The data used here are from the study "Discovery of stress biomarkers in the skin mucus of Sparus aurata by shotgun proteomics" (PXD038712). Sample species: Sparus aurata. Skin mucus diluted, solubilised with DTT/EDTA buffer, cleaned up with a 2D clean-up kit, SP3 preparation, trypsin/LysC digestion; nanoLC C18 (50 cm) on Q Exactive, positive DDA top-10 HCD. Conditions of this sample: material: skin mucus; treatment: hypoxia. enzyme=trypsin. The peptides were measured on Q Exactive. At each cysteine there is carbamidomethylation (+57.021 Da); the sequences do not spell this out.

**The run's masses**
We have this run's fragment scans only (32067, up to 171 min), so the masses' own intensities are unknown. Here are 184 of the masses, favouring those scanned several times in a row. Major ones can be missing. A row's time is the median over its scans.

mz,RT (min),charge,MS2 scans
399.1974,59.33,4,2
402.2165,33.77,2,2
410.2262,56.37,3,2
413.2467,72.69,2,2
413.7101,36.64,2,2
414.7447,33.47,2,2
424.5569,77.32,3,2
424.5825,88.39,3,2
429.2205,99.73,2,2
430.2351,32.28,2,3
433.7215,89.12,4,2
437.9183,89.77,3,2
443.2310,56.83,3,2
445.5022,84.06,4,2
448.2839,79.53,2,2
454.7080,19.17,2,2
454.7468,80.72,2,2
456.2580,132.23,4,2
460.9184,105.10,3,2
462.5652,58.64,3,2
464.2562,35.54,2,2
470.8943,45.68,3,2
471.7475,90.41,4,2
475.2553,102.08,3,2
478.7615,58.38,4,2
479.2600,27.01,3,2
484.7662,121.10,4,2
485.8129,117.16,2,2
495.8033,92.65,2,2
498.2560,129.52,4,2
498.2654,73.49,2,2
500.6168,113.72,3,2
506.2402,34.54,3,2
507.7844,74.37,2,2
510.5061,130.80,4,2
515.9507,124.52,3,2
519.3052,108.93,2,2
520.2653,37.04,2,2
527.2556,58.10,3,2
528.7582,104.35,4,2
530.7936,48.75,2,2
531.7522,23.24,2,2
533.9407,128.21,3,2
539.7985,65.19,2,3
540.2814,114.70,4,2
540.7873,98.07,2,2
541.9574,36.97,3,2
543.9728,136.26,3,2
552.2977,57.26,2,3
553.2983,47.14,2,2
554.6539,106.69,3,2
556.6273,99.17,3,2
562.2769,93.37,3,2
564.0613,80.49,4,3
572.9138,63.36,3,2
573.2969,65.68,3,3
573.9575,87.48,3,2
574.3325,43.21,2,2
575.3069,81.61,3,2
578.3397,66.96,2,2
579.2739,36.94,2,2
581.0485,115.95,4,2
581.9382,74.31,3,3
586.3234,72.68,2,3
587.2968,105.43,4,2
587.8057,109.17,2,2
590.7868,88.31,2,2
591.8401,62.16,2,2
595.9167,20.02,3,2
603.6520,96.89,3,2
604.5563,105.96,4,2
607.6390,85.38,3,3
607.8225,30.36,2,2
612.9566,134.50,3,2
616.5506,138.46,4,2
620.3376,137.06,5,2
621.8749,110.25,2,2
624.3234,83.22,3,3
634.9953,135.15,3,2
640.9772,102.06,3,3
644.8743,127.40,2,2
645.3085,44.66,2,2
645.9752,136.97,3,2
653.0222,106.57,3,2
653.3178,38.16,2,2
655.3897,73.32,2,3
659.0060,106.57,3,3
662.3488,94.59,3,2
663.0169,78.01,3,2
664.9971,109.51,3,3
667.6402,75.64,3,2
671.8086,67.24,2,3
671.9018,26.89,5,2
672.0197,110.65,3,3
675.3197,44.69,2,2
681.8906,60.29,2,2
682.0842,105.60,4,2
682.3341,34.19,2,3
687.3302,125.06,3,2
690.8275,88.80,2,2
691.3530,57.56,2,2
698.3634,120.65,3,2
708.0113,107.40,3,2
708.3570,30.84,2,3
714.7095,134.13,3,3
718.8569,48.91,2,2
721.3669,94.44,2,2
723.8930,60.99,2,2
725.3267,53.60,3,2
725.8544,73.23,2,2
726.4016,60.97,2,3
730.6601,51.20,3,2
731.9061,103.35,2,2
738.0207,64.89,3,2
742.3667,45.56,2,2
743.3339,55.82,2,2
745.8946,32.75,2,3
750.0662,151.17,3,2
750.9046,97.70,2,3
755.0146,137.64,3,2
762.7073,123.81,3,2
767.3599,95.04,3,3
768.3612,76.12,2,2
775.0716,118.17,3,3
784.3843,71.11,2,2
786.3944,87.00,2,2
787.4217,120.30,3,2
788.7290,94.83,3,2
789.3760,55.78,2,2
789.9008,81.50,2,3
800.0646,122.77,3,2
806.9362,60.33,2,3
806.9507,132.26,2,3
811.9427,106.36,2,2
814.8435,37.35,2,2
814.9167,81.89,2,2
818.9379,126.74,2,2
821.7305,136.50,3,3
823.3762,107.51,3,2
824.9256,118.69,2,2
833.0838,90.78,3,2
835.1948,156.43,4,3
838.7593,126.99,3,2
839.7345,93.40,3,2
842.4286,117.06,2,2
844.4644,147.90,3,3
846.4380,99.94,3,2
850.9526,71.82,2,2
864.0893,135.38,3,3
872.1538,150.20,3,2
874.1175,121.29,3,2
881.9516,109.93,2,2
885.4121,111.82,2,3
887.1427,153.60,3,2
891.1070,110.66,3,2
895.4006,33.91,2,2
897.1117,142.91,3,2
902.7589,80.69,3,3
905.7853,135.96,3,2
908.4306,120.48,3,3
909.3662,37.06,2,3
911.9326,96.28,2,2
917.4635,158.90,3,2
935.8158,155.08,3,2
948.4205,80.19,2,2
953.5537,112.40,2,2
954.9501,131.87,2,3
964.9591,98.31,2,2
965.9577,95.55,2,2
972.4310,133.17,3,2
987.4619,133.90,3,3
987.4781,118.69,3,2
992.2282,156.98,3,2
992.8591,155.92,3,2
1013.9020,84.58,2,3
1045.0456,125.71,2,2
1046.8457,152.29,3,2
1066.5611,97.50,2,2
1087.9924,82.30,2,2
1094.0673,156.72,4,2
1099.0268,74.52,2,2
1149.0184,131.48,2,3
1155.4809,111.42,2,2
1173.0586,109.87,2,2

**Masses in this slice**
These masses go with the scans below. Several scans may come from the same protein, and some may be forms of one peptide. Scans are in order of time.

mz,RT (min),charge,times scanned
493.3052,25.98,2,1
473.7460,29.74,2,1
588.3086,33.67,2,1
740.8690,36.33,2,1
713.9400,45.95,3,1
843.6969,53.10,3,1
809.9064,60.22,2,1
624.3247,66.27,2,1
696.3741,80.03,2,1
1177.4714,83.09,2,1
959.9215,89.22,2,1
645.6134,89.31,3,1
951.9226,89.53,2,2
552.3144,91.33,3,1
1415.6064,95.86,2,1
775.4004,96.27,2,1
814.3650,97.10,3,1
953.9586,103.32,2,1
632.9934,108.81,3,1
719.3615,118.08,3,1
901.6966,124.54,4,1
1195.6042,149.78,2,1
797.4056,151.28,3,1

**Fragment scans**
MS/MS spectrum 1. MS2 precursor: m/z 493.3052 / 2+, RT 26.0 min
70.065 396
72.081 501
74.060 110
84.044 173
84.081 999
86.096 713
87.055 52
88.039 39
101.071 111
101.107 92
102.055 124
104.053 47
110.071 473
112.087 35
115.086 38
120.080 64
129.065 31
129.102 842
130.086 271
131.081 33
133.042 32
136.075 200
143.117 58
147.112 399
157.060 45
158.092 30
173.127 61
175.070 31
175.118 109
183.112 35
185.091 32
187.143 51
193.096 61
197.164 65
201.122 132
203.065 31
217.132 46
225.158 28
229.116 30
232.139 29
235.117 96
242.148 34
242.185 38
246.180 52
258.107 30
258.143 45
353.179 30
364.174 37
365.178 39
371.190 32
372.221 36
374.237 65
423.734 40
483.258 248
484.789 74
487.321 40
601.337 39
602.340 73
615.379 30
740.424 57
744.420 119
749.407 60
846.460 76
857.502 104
Peak labels: y1 = 147.112, y2 = 246.180, y4 = 374.237, y5 = 487.321, y6 = 615.379, y7 = 744.420, y8 = 857.502, b2 = 242.185, b7 = 740.424, y1-18 = 129.102, y1-17 = 130.086, b2-17 = 225.158, a1 = 101.107, prec-17^2 = 484.789, int. LGA = 242.148, int. LEQ-18 = 353.179, int. LEQ = 371.190, Imm-V = 72.081, Imm-E-18 = 84.044, Imm-K-17 = 84.081, Imm-L/I = 86.096, Imm-Q = 101.071, Imm-E = 102.055
Putative IDs:
1) KLEQLGAVK (firm)
Source protein: Mediator of RNA polymerase II transcription subunit 20 (MED20, A0A671TKL2)

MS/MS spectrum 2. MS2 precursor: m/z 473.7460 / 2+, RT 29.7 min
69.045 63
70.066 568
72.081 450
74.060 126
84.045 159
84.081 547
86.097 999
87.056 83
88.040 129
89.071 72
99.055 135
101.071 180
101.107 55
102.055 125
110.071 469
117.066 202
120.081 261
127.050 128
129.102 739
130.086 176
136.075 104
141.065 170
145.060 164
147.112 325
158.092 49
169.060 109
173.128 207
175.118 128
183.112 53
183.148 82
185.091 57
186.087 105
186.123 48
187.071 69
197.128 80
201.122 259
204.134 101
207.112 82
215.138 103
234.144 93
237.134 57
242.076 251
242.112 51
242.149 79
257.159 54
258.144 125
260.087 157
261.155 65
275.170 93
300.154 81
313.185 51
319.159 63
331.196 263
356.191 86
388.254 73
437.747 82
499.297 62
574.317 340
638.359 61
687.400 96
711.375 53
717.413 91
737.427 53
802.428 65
Peak labels: y1 = 147.112, y2 = 275.170, y3 = 388.254, y5 = 574.317, y6 = 687.400, y7 = 802.428, b2 = 145.060, b3 = 260.087, y1-18 = 129.102, y1-17 = 130.086, y2-18 = 257.159, y2-17 = 258.144, b2-18 = 127.050, b3-18 = 242.076, a2 = 117.066, int. LGE = 300.154, Imm-E-18 = 84.045, Imm-K-17 = 84.081, Imm-L/I = 86.097, Imm-D = 88.040, Imm-Q = 101.071, Imm-K = 101.107, Imm-E = 102.055
Putative IDs:
1) GSDLGELQK (firm)
Source protein: VWFA domain-containing protein (A0A671VBJ5)

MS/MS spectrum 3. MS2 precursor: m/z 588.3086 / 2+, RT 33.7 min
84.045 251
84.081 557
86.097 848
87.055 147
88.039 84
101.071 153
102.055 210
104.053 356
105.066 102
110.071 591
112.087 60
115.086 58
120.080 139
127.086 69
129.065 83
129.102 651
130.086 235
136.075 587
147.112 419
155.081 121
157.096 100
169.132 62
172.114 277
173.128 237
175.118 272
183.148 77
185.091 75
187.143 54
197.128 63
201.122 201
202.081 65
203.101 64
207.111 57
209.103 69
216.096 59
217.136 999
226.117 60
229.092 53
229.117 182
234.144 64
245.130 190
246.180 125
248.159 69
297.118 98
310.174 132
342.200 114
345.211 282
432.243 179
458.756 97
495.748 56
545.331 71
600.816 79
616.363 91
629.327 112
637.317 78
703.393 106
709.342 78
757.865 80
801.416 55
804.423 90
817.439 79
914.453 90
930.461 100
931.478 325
Peak labels: y1 = 147.112, y2 = 248.159, y3 = 345.211, y4 = 432.243, y5 = 545.331, y6 = 616.363, y7 = 703.393, y8 = 817.439, y9 = 931.478, b2 = 245.130, y1-18 = 129.102, y1-17 = 130.086, y9-17 = 914.453, a2 = 217.136, Imm-K-17 = 84.081, Imm-L/I = 86.097, Imm-N = 87.055, Imm-M = 104.053
Putative IDs:
1) MINNSALSPTK (firm)
Source protein: Apoptosis regulator BAX (BAX, A0A0B4KJW4)

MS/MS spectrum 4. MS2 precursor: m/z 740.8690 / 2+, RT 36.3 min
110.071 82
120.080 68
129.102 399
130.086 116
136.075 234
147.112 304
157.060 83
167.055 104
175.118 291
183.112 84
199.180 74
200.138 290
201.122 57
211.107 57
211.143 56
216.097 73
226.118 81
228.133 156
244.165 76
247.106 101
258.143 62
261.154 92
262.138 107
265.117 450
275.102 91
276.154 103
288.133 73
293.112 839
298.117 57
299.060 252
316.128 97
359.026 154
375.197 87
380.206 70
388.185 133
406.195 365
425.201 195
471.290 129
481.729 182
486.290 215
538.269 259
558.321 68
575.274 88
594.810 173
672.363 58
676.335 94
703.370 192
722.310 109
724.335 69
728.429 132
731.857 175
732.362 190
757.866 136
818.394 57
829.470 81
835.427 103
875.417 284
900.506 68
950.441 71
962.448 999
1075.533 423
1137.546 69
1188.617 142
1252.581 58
Peak labels: y1 = 175.118, y3 = 375.197, y5 = 575.274, y6 = 703.370, y7 = 818.394, y8 = 875.417, y9 = 962.448, y9^2 = 481.729, y10 = 1075.533, y10^2 = 538.269, y11 = 1188.617, y11^2 = 594.810, b2 = 293.112, b3 = 406.195, b2-18 = 275.102, b3-18 = 388.185, a2 = 265.117, prec-18^2 = 731.857, int. IS-18 = 183.112, int. KA = 200.138, int. IS = 201.122, int. ISG = 258.143, Imm-Y = 136.075, prec-18^2 isotope = 732.362
Putative IDs:
1) EYLISGDKAEAER (firm)
Source protein: Programmed cell death protein 4 (pdcd4a, A0A671X7B3)

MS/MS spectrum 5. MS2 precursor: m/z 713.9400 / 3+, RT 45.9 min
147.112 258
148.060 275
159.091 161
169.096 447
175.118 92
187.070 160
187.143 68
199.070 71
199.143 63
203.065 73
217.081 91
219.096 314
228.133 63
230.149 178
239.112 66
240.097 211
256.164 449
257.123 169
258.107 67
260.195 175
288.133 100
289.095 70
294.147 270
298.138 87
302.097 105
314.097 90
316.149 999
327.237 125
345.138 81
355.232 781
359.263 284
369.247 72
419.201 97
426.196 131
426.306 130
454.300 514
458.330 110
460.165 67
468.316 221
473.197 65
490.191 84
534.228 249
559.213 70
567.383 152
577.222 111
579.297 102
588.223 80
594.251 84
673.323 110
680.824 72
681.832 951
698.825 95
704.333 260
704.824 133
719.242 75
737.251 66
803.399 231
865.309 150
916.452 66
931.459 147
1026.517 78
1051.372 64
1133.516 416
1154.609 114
Peak labels: y1 = 148.060, y2 = 219.096, y3 = 316.149, b2 = 288.133, b4 = 490.191, b5 = 577.222, b6 = 737.251, b7 = 865.309, b9 = 1051.372, y3-18 = 298.138, y4-18 = 426.196, b5-18 = 559.213, b6-18 = 719.242, int. DGE = 302.097, int. SEQ = 345.138, int. DSEQ = 460.165, int. SEQQ = 473.197, Imm-W = 159.091
Putative IDs:
1) WTSDSCQADGEDSEQQPAE (firm)
Source protein: 14-3-3 domain-containing protein (ywhaz, A0A671TNW1)

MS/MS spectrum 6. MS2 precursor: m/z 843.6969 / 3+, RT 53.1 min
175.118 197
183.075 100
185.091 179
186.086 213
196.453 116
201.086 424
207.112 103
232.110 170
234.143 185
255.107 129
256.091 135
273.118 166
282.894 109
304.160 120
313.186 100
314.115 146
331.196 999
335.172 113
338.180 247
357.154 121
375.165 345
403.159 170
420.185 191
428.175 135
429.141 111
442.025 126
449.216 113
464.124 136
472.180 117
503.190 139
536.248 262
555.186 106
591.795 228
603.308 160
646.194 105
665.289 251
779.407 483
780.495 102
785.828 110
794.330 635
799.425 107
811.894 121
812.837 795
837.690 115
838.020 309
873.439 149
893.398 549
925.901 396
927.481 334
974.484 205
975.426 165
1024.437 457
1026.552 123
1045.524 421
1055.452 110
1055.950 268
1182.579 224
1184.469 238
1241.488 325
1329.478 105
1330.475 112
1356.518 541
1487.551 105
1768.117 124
Peak labels: y2 = 234.143, y3 = 331.196, y6 = 603.308, y9 = 873.439, y10 = 974.484, y11 = 1045.524, y12 = 1182.579, y12^2 = 591.795, y17^2 = 925.901, y18^2 = 975.426, y19^2 = 1055.452, b2 = 186.086, b3 = 273.118, b4 = 420.185, y3-18 = 313.186, b3-18 = 255.107, b3-17 = 256.091, b4-17 = 403.159, b11-18 = 1329.478, b11-17 = 1330.475, prec-18^3 = 837.690, prec-17^3 = 838.020, y19^2 isotope = 1055.950
Putative IDs:
1) QGSFCVDCETYHATGNVSGQPSK (firm)
Source protein: Mediator of RNA polymerase II transcription subunit 20 (MED20, A0A671TKL2)

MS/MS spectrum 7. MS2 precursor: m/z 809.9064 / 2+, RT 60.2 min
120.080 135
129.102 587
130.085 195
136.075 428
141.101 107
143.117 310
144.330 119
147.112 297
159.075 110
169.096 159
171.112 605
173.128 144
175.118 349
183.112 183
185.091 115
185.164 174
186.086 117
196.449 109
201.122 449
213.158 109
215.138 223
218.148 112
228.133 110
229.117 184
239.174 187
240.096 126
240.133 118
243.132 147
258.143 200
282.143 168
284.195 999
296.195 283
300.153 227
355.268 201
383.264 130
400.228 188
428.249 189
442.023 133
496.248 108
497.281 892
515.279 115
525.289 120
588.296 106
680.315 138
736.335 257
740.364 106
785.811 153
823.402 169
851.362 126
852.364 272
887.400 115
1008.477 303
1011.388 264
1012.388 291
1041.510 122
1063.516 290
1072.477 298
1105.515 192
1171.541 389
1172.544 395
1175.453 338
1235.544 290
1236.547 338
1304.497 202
Peak labels: none made
Putative IDs: not identified

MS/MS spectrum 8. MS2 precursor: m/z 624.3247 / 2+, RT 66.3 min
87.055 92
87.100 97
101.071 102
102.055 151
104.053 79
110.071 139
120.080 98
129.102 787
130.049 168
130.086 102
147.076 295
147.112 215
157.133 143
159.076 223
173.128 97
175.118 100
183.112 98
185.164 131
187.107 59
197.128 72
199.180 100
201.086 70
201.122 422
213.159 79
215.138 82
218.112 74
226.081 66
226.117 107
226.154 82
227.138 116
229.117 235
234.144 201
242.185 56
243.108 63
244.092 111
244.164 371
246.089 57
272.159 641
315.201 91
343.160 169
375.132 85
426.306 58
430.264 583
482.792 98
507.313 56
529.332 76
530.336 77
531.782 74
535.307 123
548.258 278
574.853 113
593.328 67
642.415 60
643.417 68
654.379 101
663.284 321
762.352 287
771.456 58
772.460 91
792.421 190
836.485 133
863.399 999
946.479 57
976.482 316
Peak labels: y1 = 175.118, y4 = 548.258, y5 = 663.284, y6 = 762.352, y7 = 863.399, y8 = 976.482, b2 = 159.076, b3 = 272.159, a3 = 244.164, int. VDQ = 343.160, int. DQM = 375.132, Imm-N = 87.055, Imm-Q = 101.071, Imm-M = 104.053
Putative IDs:
1) TGLITVDQMNR (firm)
Source protein: Programmed cell death protein 4 (pdcd4a, A0A671X7B3)

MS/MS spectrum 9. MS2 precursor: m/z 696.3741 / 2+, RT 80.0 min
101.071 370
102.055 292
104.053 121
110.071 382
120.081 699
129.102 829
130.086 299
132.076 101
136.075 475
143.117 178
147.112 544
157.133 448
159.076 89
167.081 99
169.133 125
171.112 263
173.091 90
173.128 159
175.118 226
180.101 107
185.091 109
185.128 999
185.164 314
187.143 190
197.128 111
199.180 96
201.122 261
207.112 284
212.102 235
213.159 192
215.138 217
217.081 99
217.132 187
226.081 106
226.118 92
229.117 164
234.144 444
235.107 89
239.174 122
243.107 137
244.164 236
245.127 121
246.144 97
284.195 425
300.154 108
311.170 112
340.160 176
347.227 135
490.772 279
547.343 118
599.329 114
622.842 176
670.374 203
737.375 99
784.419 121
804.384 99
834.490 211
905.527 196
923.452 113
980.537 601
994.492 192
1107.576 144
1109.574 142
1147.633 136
Peak labels: y1 = 147.112, y2 = 234.144, y3 = 347.227, y5 = 547.343, y8 = 834.490, y9 = 905.527, y11 = 1147.633, y12^2 = 622.842, b2 = 245.127, y1-18 = 129.102, y1-17 = 130.086, a2 = 217.132, int. PNQ = 340.160, Imm-Q = 101.071, Imm-F = 120.081
Putative IDs:
1) FPNQASSISIISK (good)
Source protein: Guanine nucleotide-binding protein-like 3 (GNL3, A0A671W0K7)

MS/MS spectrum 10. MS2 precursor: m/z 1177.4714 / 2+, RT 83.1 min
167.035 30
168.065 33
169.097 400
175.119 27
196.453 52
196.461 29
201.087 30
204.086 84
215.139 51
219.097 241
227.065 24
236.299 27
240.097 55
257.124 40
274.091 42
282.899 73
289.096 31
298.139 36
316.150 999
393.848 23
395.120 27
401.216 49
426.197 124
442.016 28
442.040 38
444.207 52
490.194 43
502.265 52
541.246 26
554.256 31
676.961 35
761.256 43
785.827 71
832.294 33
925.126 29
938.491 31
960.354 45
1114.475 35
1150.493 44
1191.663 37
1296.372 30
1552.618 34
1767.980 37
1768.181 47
Relative to scan 5, this peptide measures about 214.13 Da heavier. The peaks in common include scan 5's y2 and y3. Shifted by that mass: scan 5's b2 to 502.265 (b4 here).
Peak labels: y2 = 219.097, y3 = 316.150, y4 = 444.207, b2 = 215.139, b3 = 401.216, b4 = 502.265, y2-18 = 201.087, y3-18 = 298.139, y4-18 = 426.197, y5-18 = 554.256, int. PA = 169.097, int. QQ = 257.124, int. CQ = 289.096, int. WTSD = 490.194
Putative IDs:
1) TLWTSDSCQADGEDSEQQPAE (good)
Source protein: 14-3-3 domain-containing protein (ywhaz, A0A671TNW1)

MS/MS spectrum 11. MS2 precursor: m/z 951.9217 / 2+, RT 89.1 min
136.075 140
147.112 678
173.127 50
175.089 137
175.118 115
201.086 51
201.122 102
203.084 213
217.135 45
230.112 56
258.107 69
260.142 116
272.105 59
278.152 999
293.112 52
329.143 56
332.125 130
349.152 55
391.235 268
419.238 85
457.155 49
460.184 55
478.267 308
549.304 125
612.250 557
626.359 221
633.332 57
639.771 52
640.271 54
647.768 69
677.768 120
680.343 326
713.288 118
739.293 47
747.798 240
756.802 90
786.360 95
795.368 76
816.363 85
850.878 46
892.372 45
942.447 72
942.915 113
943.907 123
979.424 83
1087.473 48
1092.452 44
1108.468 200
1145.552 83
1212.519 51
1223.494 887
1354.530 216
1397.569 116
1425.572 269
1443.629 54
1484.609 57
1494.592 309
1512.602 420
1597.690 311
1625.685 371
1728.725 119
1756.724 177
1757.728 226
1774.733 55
Peak labels: y1 = 147.112, y2 = 278.152, y3 = 391.235, y4 = 478.267, y5 = 549.304, y6 = 680.343, y7 = 795.368, y9 = 1087.473, y13^2 = 786.360, y14^2 = 850.878, b2 = 203.084, b3 = 332.125, b4 = 460.184, b7 = 816.363, b8 = 979.424, b9 = 1108.468, b10 = 1223.494, b10^2 = 612.250, b11 = 1354.530, b11^2 = 677.768, b12 = 1425.572, b12^2 = 713.288, b13 = 1512.602, b13^2 = 756.802, b14 = 1625.685, b15 = 1756.724, y2-18 = 260.142, b13-18 = 1494.592, b13-18^2 = 747.798, a2 = 175.089, a12 = 1397.569, a13 = 1484.609, a14 = 1597.690, a15 = 1728.725, prec-18^2 = 942.915, int. SL-28 = 173.127, int. AE = 201.086, int. SL = 201.122, int. EQ-28 = 230.112, int. EQ = 258.107, int. YE = 293.112, int. AEQ = 329.143, Imm-Y = 136.075, b15 isotope = 1757.728
Putative IDs:
1) MAEQAERYEDMASLMK (firm)
Source protein: 14-3-3 domain-containing protein (ywhaz, A0A671TNW1)

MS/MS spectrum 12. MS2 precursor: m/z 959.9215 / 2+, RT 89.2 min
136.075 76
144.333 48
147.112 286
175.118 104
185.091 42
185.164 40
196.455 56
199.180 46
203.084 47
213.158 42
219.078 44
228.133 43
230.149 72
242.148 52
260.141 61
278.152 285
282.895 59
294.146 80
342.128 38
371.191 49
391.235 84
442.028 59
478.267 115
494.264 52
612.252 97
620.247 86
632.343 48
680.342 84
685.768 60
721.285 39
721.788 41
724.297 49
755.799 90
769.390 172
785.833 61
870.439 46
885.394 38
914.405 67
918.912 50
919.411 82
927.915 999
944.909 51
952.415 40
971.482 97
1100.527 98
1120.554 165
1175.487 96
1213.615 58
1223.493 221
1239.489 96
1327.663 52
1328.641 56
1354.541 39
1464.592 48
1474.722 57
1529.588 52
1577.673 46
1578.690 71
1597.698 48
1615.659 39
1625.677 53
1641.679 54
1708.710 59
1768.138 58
Relative to scan 11, the neutral mass is about 16.00 Da heavier. The peaks in common include scan 11's y1, y2, y3, y4 and y6. Shifted by that mass, divided by the ion's charge: scan 11's b2 to 219.078, b10 to 1239.489, b10^2 to 620.247, b11^2 to 685.768, b12^2 to 721.285.
Peak labels: y1 = 147.112, y2 = 278.152, y3 = 391.235, y4 = 478.267, y6 = 680.342, b2 = 219.078, b10 = 1239.489, b10^2 = 620.247, b11^2 = 685.768, b12^2 = 721.285, b14 = 1641.679, y2-18 = 260.141, b10-64 = 1175.487, b13-64 = 1464.592, b13-18^2 = 755.799, b14-64 = 1577.673, b15-64 = 1708.710, prec-64^2 = 927.915, Imm-Y = 136.075, b12^2 isotope = 721.788, b14-64 isotope = 1578.690
Putative IDs:
1) M[+15.9949]AEQAERYEDMASLMK (good)
Source protein: 14-3-3 domain-containing protein (ywhaz, A0A671TNW1)

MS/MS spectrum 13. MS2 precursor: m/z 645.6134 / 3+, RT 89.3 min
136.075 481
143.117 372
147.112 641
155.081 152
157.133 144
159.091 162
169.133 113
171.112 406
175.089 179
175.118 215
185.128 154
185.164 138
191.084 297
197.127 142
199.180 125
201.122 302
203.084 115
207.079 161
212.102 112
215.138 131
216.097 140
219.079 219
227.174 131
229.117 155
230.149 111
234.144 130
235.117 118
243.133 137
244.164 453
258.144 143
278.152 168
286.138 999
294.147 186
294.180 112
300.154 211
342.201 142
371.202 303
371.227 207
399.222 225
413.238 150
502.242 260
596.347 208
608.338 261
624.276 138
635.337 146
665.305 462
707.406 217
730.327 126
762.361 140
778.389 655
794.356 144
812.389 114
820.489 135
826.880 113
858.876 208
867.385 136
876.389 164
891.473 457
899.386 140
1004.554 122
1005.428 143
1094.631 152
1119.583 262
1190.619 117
Compared with scan 12, this peptide measures about 15.99 Da heavier. The peaks in common include that scan's b2, y1 and y2.
Peak labels: y1 = 147.112, y2 = 278.152, y12^2 = 730.327, y13^2 = 794.356, y14^2 = 858.876, b2 = 219.079, y13-64^2 = 762.361, y14-64^2 = 826.880, b2-64 = 155.081, a2 = 191.084, prec-64^3 = 624.276, Imm-Y = 136.075
Putative IDs:
1) M[+15.9949]AEQAERYEDM[+15.9949]ASLMK (tentative)
2) M[+15.9949]AEQAERYEDMASLM[+15.9949]K (speculative)
The doubt is over which residue is modified.
Source protein: 14-3-3 domain-containing protein (ywhaz, A0A671TNW1)

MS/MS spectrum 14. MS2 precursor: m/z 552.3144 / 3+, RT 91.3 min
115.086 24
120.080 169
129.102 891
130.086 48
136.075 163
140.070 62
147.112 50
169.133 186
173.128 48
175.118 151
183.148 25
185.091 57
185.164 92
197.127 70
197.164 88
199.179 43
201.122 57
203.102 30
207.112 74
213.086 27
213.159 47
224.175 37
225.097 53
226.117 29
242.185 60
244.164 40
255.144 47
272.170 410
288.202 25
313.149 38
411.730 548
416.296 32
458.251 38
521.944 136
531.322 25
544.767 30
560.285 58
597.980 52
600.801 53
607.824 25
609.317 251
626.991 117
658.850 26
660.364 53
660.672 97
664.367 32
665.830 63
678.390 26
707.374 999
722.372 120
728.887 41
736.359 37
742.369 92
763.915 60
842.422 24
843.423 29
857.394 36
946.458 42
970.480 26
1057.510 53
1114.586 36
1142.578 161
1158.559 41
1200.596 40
Peak labels: y1 = 175.118, y2 = 272.170, y6 = 736.359, y10^2 = 609.317, y11^2 = 658.850, y12^2 = 707.374, y13^2 = 763.915, b2 = 242.185, y2-17 = 255.144, y10-17 = 1200.596, y10-17^2 = 600.801, b2-18 = 224.175, int. PVPIRD = 678.390, Imm-F = 120.080
Putative IDs:
1) KIPVPIRDFTSEPR (firm)
Source protein: protein-synthesizing GTPase (EIF2S3B, A0A671XBB7)

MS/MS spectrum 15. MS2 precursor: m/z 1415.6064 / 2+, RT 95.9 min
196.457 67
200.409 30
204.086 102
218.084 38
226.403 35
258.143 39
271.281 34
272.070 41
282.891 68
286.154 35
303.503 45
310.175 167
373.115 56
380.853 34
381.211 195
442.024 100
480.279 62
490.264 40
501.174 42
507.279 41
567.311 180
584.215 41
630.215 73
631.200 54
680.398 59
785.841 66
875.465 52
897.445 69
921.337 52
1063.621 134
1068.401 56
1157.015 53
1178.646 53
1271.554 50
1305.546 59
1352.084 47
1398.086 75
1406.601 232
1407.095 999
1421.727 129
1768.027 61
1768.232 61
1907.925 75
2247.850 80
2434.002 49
Peak labels: y2 = 310.175, y3 = 381.211, y4 = 480.279, y5 = 567.311, y6 = 680.398, y9 = 1063.621, y10 = 1178.646, y12 = 1421.727, y16 = 1907.925, y21^2 = 1271.554, b2-17 = 272.070, b3-17 = 373.115, b4-18 = 501.174, b5-18 = 630.215, b5-17 = 631.200, prec-18^2 = 1406.601, prec-17^2 = 1407.095, int. SVA = 258.143
Putative IDs:
1) QCTEECDEELDNEDRNLLSVAYK (good)
Source protein: 14-3-3 domain-containing protein (ywhaz, A0A671TNW1)

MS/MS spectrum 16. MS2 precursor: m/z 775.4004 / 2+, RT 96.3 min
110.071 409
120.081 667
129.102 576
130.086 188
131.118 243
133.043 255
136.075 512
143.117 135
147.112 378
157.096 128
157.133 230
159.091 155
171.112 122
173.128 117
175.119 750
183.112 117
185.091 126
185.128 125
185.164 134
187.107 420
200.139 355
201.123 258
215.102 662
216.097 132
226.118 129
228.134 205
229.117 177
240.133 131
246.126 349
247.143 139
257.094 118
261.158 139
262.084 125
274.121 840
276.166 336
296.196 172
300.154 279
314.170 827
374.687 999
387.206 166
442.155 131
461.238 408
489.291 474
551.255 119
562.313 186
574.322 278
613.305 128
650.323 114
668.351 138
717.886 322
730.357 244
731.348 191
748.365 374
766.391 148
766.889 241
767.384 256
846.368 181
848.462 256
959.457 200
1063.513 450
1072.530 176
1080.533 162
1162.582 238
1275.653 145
Peak labels: y1 = 175.119, y4 = 489.291, y7 = 748.365, y7^2 = 374.687, y12^2 = 668.351, y13^2 = 717.886, b2 = 215.102, b3 = 314.170, b4 = 461.238, b5 = 574.322, y7-18 = 730.357, y8-17 = 846.368, y9-17 = 959.457, y10-17 = 1072.530, a2 = 187.107, prec-18^2 = 766.391, prec-17^2 = 766.889, int. LD-28 = 201.123, int. LD = 229.117, int. VF = 247.143, int. FL = 261.158, Imm-F = 120.081, prec-17^2 isotope = 767.384
Putative IDs:
1) DVVFLLDGSDGTRR (firm)
Source protein: VWFA domain-containing protein (A0A671VBJ5)

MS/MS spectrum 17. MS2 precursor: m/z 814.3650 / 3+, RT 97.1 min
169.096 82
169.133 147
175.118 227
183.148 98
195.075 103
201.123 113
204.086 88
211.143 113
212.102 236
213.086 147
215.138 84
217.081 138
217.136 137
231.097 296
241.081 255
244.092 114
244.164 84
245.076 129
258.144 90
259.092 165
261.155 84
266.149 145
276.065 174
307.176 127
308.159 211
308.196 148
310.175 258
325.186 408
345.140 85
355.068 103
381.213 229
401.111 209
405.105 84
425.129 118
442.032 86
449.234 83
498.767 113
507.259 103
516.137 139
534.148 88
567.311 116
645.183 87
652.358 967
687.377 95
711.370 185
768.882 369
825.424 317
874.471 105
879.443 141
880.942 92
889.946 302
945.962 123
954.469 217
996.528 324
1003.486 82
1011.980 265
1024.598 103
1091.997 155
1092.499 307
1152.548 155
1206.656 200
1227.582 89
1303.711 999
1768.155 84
Compared with scan 15, the neutral mass is about 389.13 Da lighter. Recurring here: that scan's y2, y3 and y5.
Peak labels: y2 = 310.175, y3 = 381.213, y5 = 567.311, y12^2 = 711.370, y13^2 = 768.882, y14^2 = 825.424, y15^2 = 889.946, y16^2 = 954.469, y17^2 = 1011.980, y18^2 = 1091.997, b2 = 259.092, b4 = 534.148, y15-18^2 = 880.942, y16-17^2 = 945.962, b2-18 = 241.081, b3-18 = 401.111, b4-18 = 516.137, b5-18 = 645.183, a2 = 231.097, int. SVA = 258.144, int. ECD = 405.105, y18^2 isotope = 1092.499
Putative IDs:
1) EECDEELDNEDRNLLSVAYK (firm)
Source protein: 14-3-3 domain-containing protein (ywhaz, A0A671TNW1)

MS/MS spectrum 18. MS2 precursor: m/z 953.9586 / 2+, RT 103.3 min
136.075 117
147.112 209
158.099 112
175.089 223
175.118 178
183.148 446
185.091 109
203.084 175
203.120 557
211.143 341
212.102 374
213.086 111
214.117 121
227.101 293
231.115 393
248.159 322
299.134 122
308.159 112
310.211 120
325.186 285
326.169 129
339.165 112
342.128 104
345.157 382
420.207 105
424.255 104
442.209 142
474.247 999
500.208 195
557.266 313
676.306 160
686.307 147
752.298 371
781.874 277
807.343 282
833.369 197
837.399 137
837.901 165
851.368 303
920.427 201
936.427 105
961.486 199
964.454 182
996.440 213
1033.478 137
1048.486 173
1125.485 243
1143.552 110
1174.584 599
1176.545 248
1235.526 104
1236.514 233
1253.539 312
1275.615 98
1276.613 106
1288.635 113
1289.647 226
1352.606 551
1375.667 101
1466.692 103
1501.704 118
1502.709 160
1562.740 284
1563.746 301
Peak labels: y1 = 147.112, y2 = 248.159, y4 = 420.207, y5 = 557.266, y6 = 686.307, y7 = 833.369, y8 = 996.440, y9 = 1125.485, y10 = 1253.539, y11 = 1352.606, y13 = 1562.740, y13^2 = 781.874, b2 = 231.115, b3 = 345.157, b4 = 442.209, y10-18 = 1235.526, y10-17 = 1236.514, a2 = 203.120, int. PIV = 310.211, int. NPI = 325.186, int. VNPI = 424.255, Imm-Y = 136.075, y13 isotope = 1563.746
Putative IDs:
1) MVNPIVQEYFEHGDTK (firm)
Source protein: Programmed cell death protein 4 (pdcd4a, A0A671X7B3)
Looks chimeric with: AMSDPEVQQIMSDPAMR, 2+, precursor 953.43. Ions: y1 = 175.118, b2 = 203.084, y4 = 474.247, y6 = 676.306, y7 = 807.343, y8 = 920.427, y9 = 1048.486, y10 = 1176.545, y11 = 1275.615, y13 = 1501.704

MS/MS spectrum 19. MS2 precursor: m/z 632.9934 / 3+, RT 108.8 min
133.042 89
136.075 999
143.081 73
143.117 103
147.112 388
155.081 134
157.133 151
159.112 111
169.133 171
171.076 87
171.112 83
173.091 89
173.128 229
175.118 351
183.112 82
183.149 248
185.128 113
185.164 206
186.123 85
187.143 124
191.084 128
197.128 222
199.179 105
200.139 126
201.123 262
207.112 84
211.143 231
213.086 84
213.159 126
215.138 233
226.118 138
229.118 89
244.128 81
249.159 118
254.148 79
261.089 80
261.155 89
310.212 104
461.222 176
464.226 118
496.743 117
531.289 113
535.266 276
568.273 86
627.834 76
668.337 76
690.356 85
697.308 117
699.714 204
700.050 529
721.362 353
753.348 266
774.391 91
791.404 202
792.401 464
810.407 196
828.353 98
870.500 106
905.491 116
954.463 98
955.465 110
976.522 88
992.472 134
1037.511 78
Peak labels: y1 = 175.118, y4 = 464.226, y5 = 535.266, y7 = 721.362, y8 = 792.401, y9 = 905.491, y10 = 976.522, b8 = 753.348, b10^2 = 461.222, b11 = 992.472, b11^2 = 496.743, y8-18 = 774.391, int. GPA = 226.118
Putative IDs:
1) EHGATSLGPAALASVAMASR (good)
Source protein: VWFA domain-containing protein (A0A671VD88)

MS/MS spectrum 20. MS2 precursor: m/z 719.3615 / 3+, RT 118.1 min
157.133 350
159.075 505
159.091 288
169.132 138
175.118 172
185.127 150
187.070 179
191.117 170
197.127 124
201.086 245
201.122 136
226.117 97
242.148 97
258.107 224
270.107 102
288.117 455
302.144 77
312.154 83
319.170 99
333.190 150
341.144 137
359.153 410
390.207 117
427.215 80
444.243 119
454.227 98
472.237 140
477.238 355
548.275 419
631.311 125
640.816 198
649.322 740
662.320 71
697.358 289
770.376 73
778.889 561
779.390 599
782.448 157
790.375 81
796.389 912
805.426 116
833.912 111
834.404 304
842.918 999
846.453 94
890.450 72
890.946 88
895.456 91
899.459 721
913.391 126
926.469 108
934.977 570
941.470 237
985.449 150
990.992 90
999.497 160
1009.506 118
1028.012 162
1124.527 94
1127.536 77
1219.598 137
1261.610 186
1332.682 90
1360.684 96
Peak labels: y1 = 175.118, y3 = 319.170, y4 = 390.207, y5 = 477.238, y6 = 548.275, y7 = 649.322, y8 = 796.389, y9 = 895.456, y10 = 1009.506, y11 = 1124.527, y12^2 = 640.816, y13^2 = 697.358, y14^2 = 778.889, y15^2 = 842.918, y16^2 = 899.459, y17^2 = 934.977, y18^2 = 999.497, y19^2 = 1028.012, b2 = 159.075, b3 = 288.117, b4 = 359.153, b5 = 472.237, b11 = 1261.610, b11^2 = 631.311, b12 = 1360.684, y3-17 = 302.144, y14-17^2 = 770.376, y15-18^2 = 833.912, y15-17^2 = 834.404, y16-18^2 = 890.450, y16-17^2 = 890.946, y17-17^2 = 926.469, y18-17^2 = 990.992, b3-18 = 270.107, b4-18 = 341.144, b5-18 = 454.227, a5 = 444.243, a12 = 1332.682, int. AL-28 = 157.133, int. AL = 185.127, int. GE = 187.070, int. EA = 201.086, int. LQ = 242.148, int. GEA = 258.107, y14^2 isotope = 779.390
Putative IDs:
1) TGEALQYLRDNVFTASAGSR (firm)
Source protein: VWFA domain-containing protein (A0A671VBJ5)

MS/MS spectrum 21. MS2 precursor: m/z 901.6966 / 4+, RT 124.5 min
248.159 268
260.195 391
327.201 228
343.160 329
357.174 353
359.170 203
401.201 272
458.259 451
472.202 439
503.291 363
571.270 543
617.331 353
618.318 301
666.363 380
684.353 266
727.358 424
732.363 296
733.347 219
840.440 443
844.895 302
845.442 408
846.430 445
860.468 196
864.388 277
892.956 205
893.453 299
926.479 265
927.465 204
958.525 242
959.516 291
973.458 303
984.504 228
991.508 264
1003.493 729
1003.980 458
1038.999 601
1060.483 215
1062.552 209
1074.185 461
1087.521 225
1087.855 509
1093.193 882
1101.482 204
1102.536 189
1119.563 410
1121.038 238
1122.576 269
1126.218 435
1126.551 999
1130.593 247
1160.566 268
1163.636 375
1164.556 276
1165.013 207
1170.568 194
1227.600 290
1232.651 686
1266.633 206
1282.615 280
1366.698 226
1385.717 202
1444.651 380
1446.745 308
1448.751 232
Peak labels: y2 = 248.159, y6 = 727.358, y7 = 840.440, y8 = 1003.493, y27^3 = 1074.185, y28^3 = 1093.193, y29^3 = 1126.218, b3 = 327.201, b12 = 1266.633, b20^2 = 1121.038, b21^2 = 1170.568, b22^2 = 1227.600, y19-18^2 = 1160.566, int. EVN = 343.160, y29^3 isotope = 1126.551
Putative IDs:
1) LNVGPNDDRVSVVQYSRDPEVNFYLNTYTTK (good)
Source protein: VWFA domain-containing protein (A0A671VBJ5)

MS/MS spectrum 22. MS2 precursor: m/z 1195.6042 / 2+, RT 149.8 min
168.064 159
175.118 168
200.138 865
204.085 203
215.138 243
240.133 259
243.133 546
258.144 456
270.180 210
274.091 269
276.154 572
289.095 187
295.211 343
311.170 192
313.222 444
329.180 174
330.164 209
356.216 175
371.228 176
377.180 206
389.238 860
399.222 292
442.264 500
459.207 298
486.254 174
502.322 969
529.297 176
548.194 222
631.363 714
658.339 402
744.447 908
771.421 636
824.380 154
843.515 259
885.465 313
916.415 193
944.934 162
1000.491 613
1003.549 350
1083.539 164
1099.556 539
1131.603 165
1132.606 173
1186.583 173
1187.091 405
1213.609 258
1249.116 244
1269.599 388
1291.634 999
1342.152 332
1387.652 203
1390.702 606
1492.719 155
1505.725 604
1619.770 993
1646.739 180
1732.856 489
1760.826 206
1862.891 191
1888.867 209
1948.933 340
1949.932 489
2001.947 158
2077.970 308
Peak labels: y2 = 276.154, y3 = 389.238, y4 = 502.322, y5 = 631.363, y6 = 744.447, y7 = 843.515, y8 = 1003.549, y9 = 1131.603, y10 = 1291.634, y11 = 1390.702, y12 = 1505.725, y13 = 1619.770, y14 = 1732.856, y16 = 1948.933, y17 = 2077.970, b2 = 200.138, b3 = 313.222, b4 = 442.264, b5 = 529.297, b6 = 658.339, b7 = 771.421, b8 = 885.465, b9 = 1000.491, b10 = 1099.556, b12 = 1387.652, b14 = 1646.739, b16 = 1888.867, b16^2 = 944.934, b17 = 2001.947, y2-18 = 258.144, y3-18 = 371.228, b3-18 = 295.211, prec-18^2 = 1186.583, prec-17^2 = 1187.091, int. IE-28 = 215.138, int. IE = 243.133, int. CQ = 289.095, int. IES = 330.164, int. LEL = 356.216, int. IESE = 459.207, int. VCQC = 548.194, y9 isotope = 1132.606, y16 isotope = 1949.932
Putative IDs:
1) AKIESELNDVCQCVLELLEK (firm)
Source protein: 14-3-3 domain-containing protein (ywhaz, A0A671TNW1)

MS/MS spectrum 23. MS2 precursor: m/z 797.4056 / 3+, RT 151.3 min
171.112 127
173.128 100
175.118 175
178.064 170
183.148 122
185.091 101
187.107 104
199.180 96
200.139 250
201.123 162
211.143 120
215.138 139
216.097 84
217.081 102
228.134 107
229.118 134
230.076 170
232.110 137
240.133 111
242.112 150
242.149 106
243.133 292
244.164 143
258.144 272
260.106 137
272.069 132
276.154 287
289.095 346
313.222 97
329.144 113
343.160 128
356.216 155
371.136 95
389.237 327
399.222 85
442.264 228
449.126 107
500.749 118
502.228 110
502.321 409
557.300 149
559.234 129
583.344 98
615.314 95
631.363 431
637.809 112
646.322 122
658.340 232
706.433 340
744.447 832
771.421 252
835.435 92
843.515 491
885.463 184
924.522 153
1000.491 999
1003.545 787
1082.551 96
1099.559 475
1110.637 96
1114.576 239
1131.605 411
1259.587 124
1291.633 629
Same neutral mass as scan 22, in a different charge state. Recurring here: scan 22's y3, y4, y5, y6, y7, y8, y9 and y10.
Peak labels: y2 = 276.154, y3 = 389.237, y4 = 502.321, y5 = 631.363, y6 = 744.447, y7 = 843.515, y8 = 1003.545, y9 = 1131.605, y10 = 1291.633, y10^2 = 646.322, b2 = 200.139, b3 = 313.222, b4 = 442.264, b6 = 658.340, b7 = 771.421, b8 = 885.463, b9 = 1000.491, b9^2 = 500.749, b10 = 1099.559, b11 = 1259.587, y2-18 = 258.144, y9-17 = 1114.576, y9-18^2 = 557.300, y10-17^2 = 637.809, int. IE-28 = 215.138, int. ES = 217.081, int. LN = 228.134, int. ND = 230.076, int. VC-28 = 232.110, int. IE = 243.133, int. VC = 260.106, int. CQ = 289.095, int. NDV = 329.144, int. LND = 343.160, int. LEL = 356.216, int. CQC = 449.126, int. CVLE = 502.228
Putative IDs:
1) AKIESELNDVCQCVLELLEK (firm)
Source protein: 14-3-3 domain-containing protein (ywhaz, A0A671TNW1)

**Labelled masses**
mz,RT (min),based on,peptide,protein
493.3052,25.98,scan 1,KLEQLGAVK,MED20
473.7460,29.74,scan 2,GSDLGELQK,VWFA domain-containing protein (A0A671VBJ5)
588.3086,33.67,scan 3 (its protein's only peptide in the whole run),MINNSALSPTK,BAX (rests on one peptide)
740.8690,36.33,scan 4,EYLISGDKAEAER,pdcd4a
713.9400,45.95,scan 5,WTSDSCQADGEDSEQQPAE,ywhaz
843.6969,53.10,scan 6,QGSFCVDCETYHATGNVSGQPSK,MED20
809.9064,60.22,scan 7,unlabelled,-
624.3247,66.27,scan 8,TGLITVDQMNR,pdcd4a
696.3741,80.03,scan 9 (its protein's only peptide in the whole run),FPNQASSISIISK,GNL3 (rests on one peptide)
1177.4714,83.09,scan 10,TLWTSDSCQADGEDSEQQPAE,ywhaz
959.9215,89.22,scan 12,M[+15.9949]AEQAERYEDMASLMK,ywhaz
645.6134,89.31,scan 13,M[+15.9949]AEQAERYEDM[+15.9949]ASLMK (site uncertain),ywhaz
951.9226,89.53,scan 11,MAEQAERYEDMASLMK,ywhaz
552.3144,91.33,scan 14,KIPVPIRDFTSEPR,EIF2S3B
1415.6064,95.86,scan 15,QCTEECDEELDNEDRNLLSVAYK,ywhaz
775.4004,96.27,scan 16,DVVFLLDGSDGTRR,VWFA domain-containing protein (A0A671VBJ5)
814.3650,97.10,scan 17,EECDEELDNEDRNLLSVAYK,ywhaz
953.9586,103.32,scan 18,MVNPIVQEYFEHGDTK,pdcd4a
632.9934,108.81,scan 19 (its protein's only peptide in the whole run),EHGATSLGPAALASVAMASR,VWFA domain-containing protein (A0A671VD88) (rests on one peptide)
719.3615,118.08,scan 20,TGEALQYLRDNVFTASAGSR,VWFA domain-containing protein (A0A671VBJ5)
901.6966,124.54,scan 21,LNVGPNDDRVSVVQYSRDPEVNFYLNTYTTK,VWFA domain-containing protein (A0A671VBJ5)
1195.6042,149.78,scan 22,AKIESELNDVCQCVLELLEK,ywhaz
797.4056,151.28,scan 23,AKIESELNDVCQCVLELLEK,ywhaz

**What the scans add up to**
- Scans 1 and 6: 2 peptides of Mediator of RNA polymerase II transcription subunit 20 (MED20, A0A671TKL2). These scans cover residues 48-79 of its 232 residues.
- Scans 2, 16, 20 and 21: 4 peptides of VWFA domain-containing protein (A0A671VBJ5). These scans cover residues 962-975, 1041-1060, 1102-1110 and 1192-1222 of its 1926 residues.
- Scans 4, 8 and 18: 3 peptides of Programmed cell death protein 4 (pdcd4a, A0A671X7B3). These scans cover residues 169-184, 339-351 and 395-405 of its 468 residues.
- Scans 5, 10, 11, 12, 13, 15, 17, 22 and 23: 6 peptides of 14-3-3 domain-containing protein (ywhaz, A0A671TNW1). These scans cover residues 13-51, 85-104 and 227-247 of its 247 residues.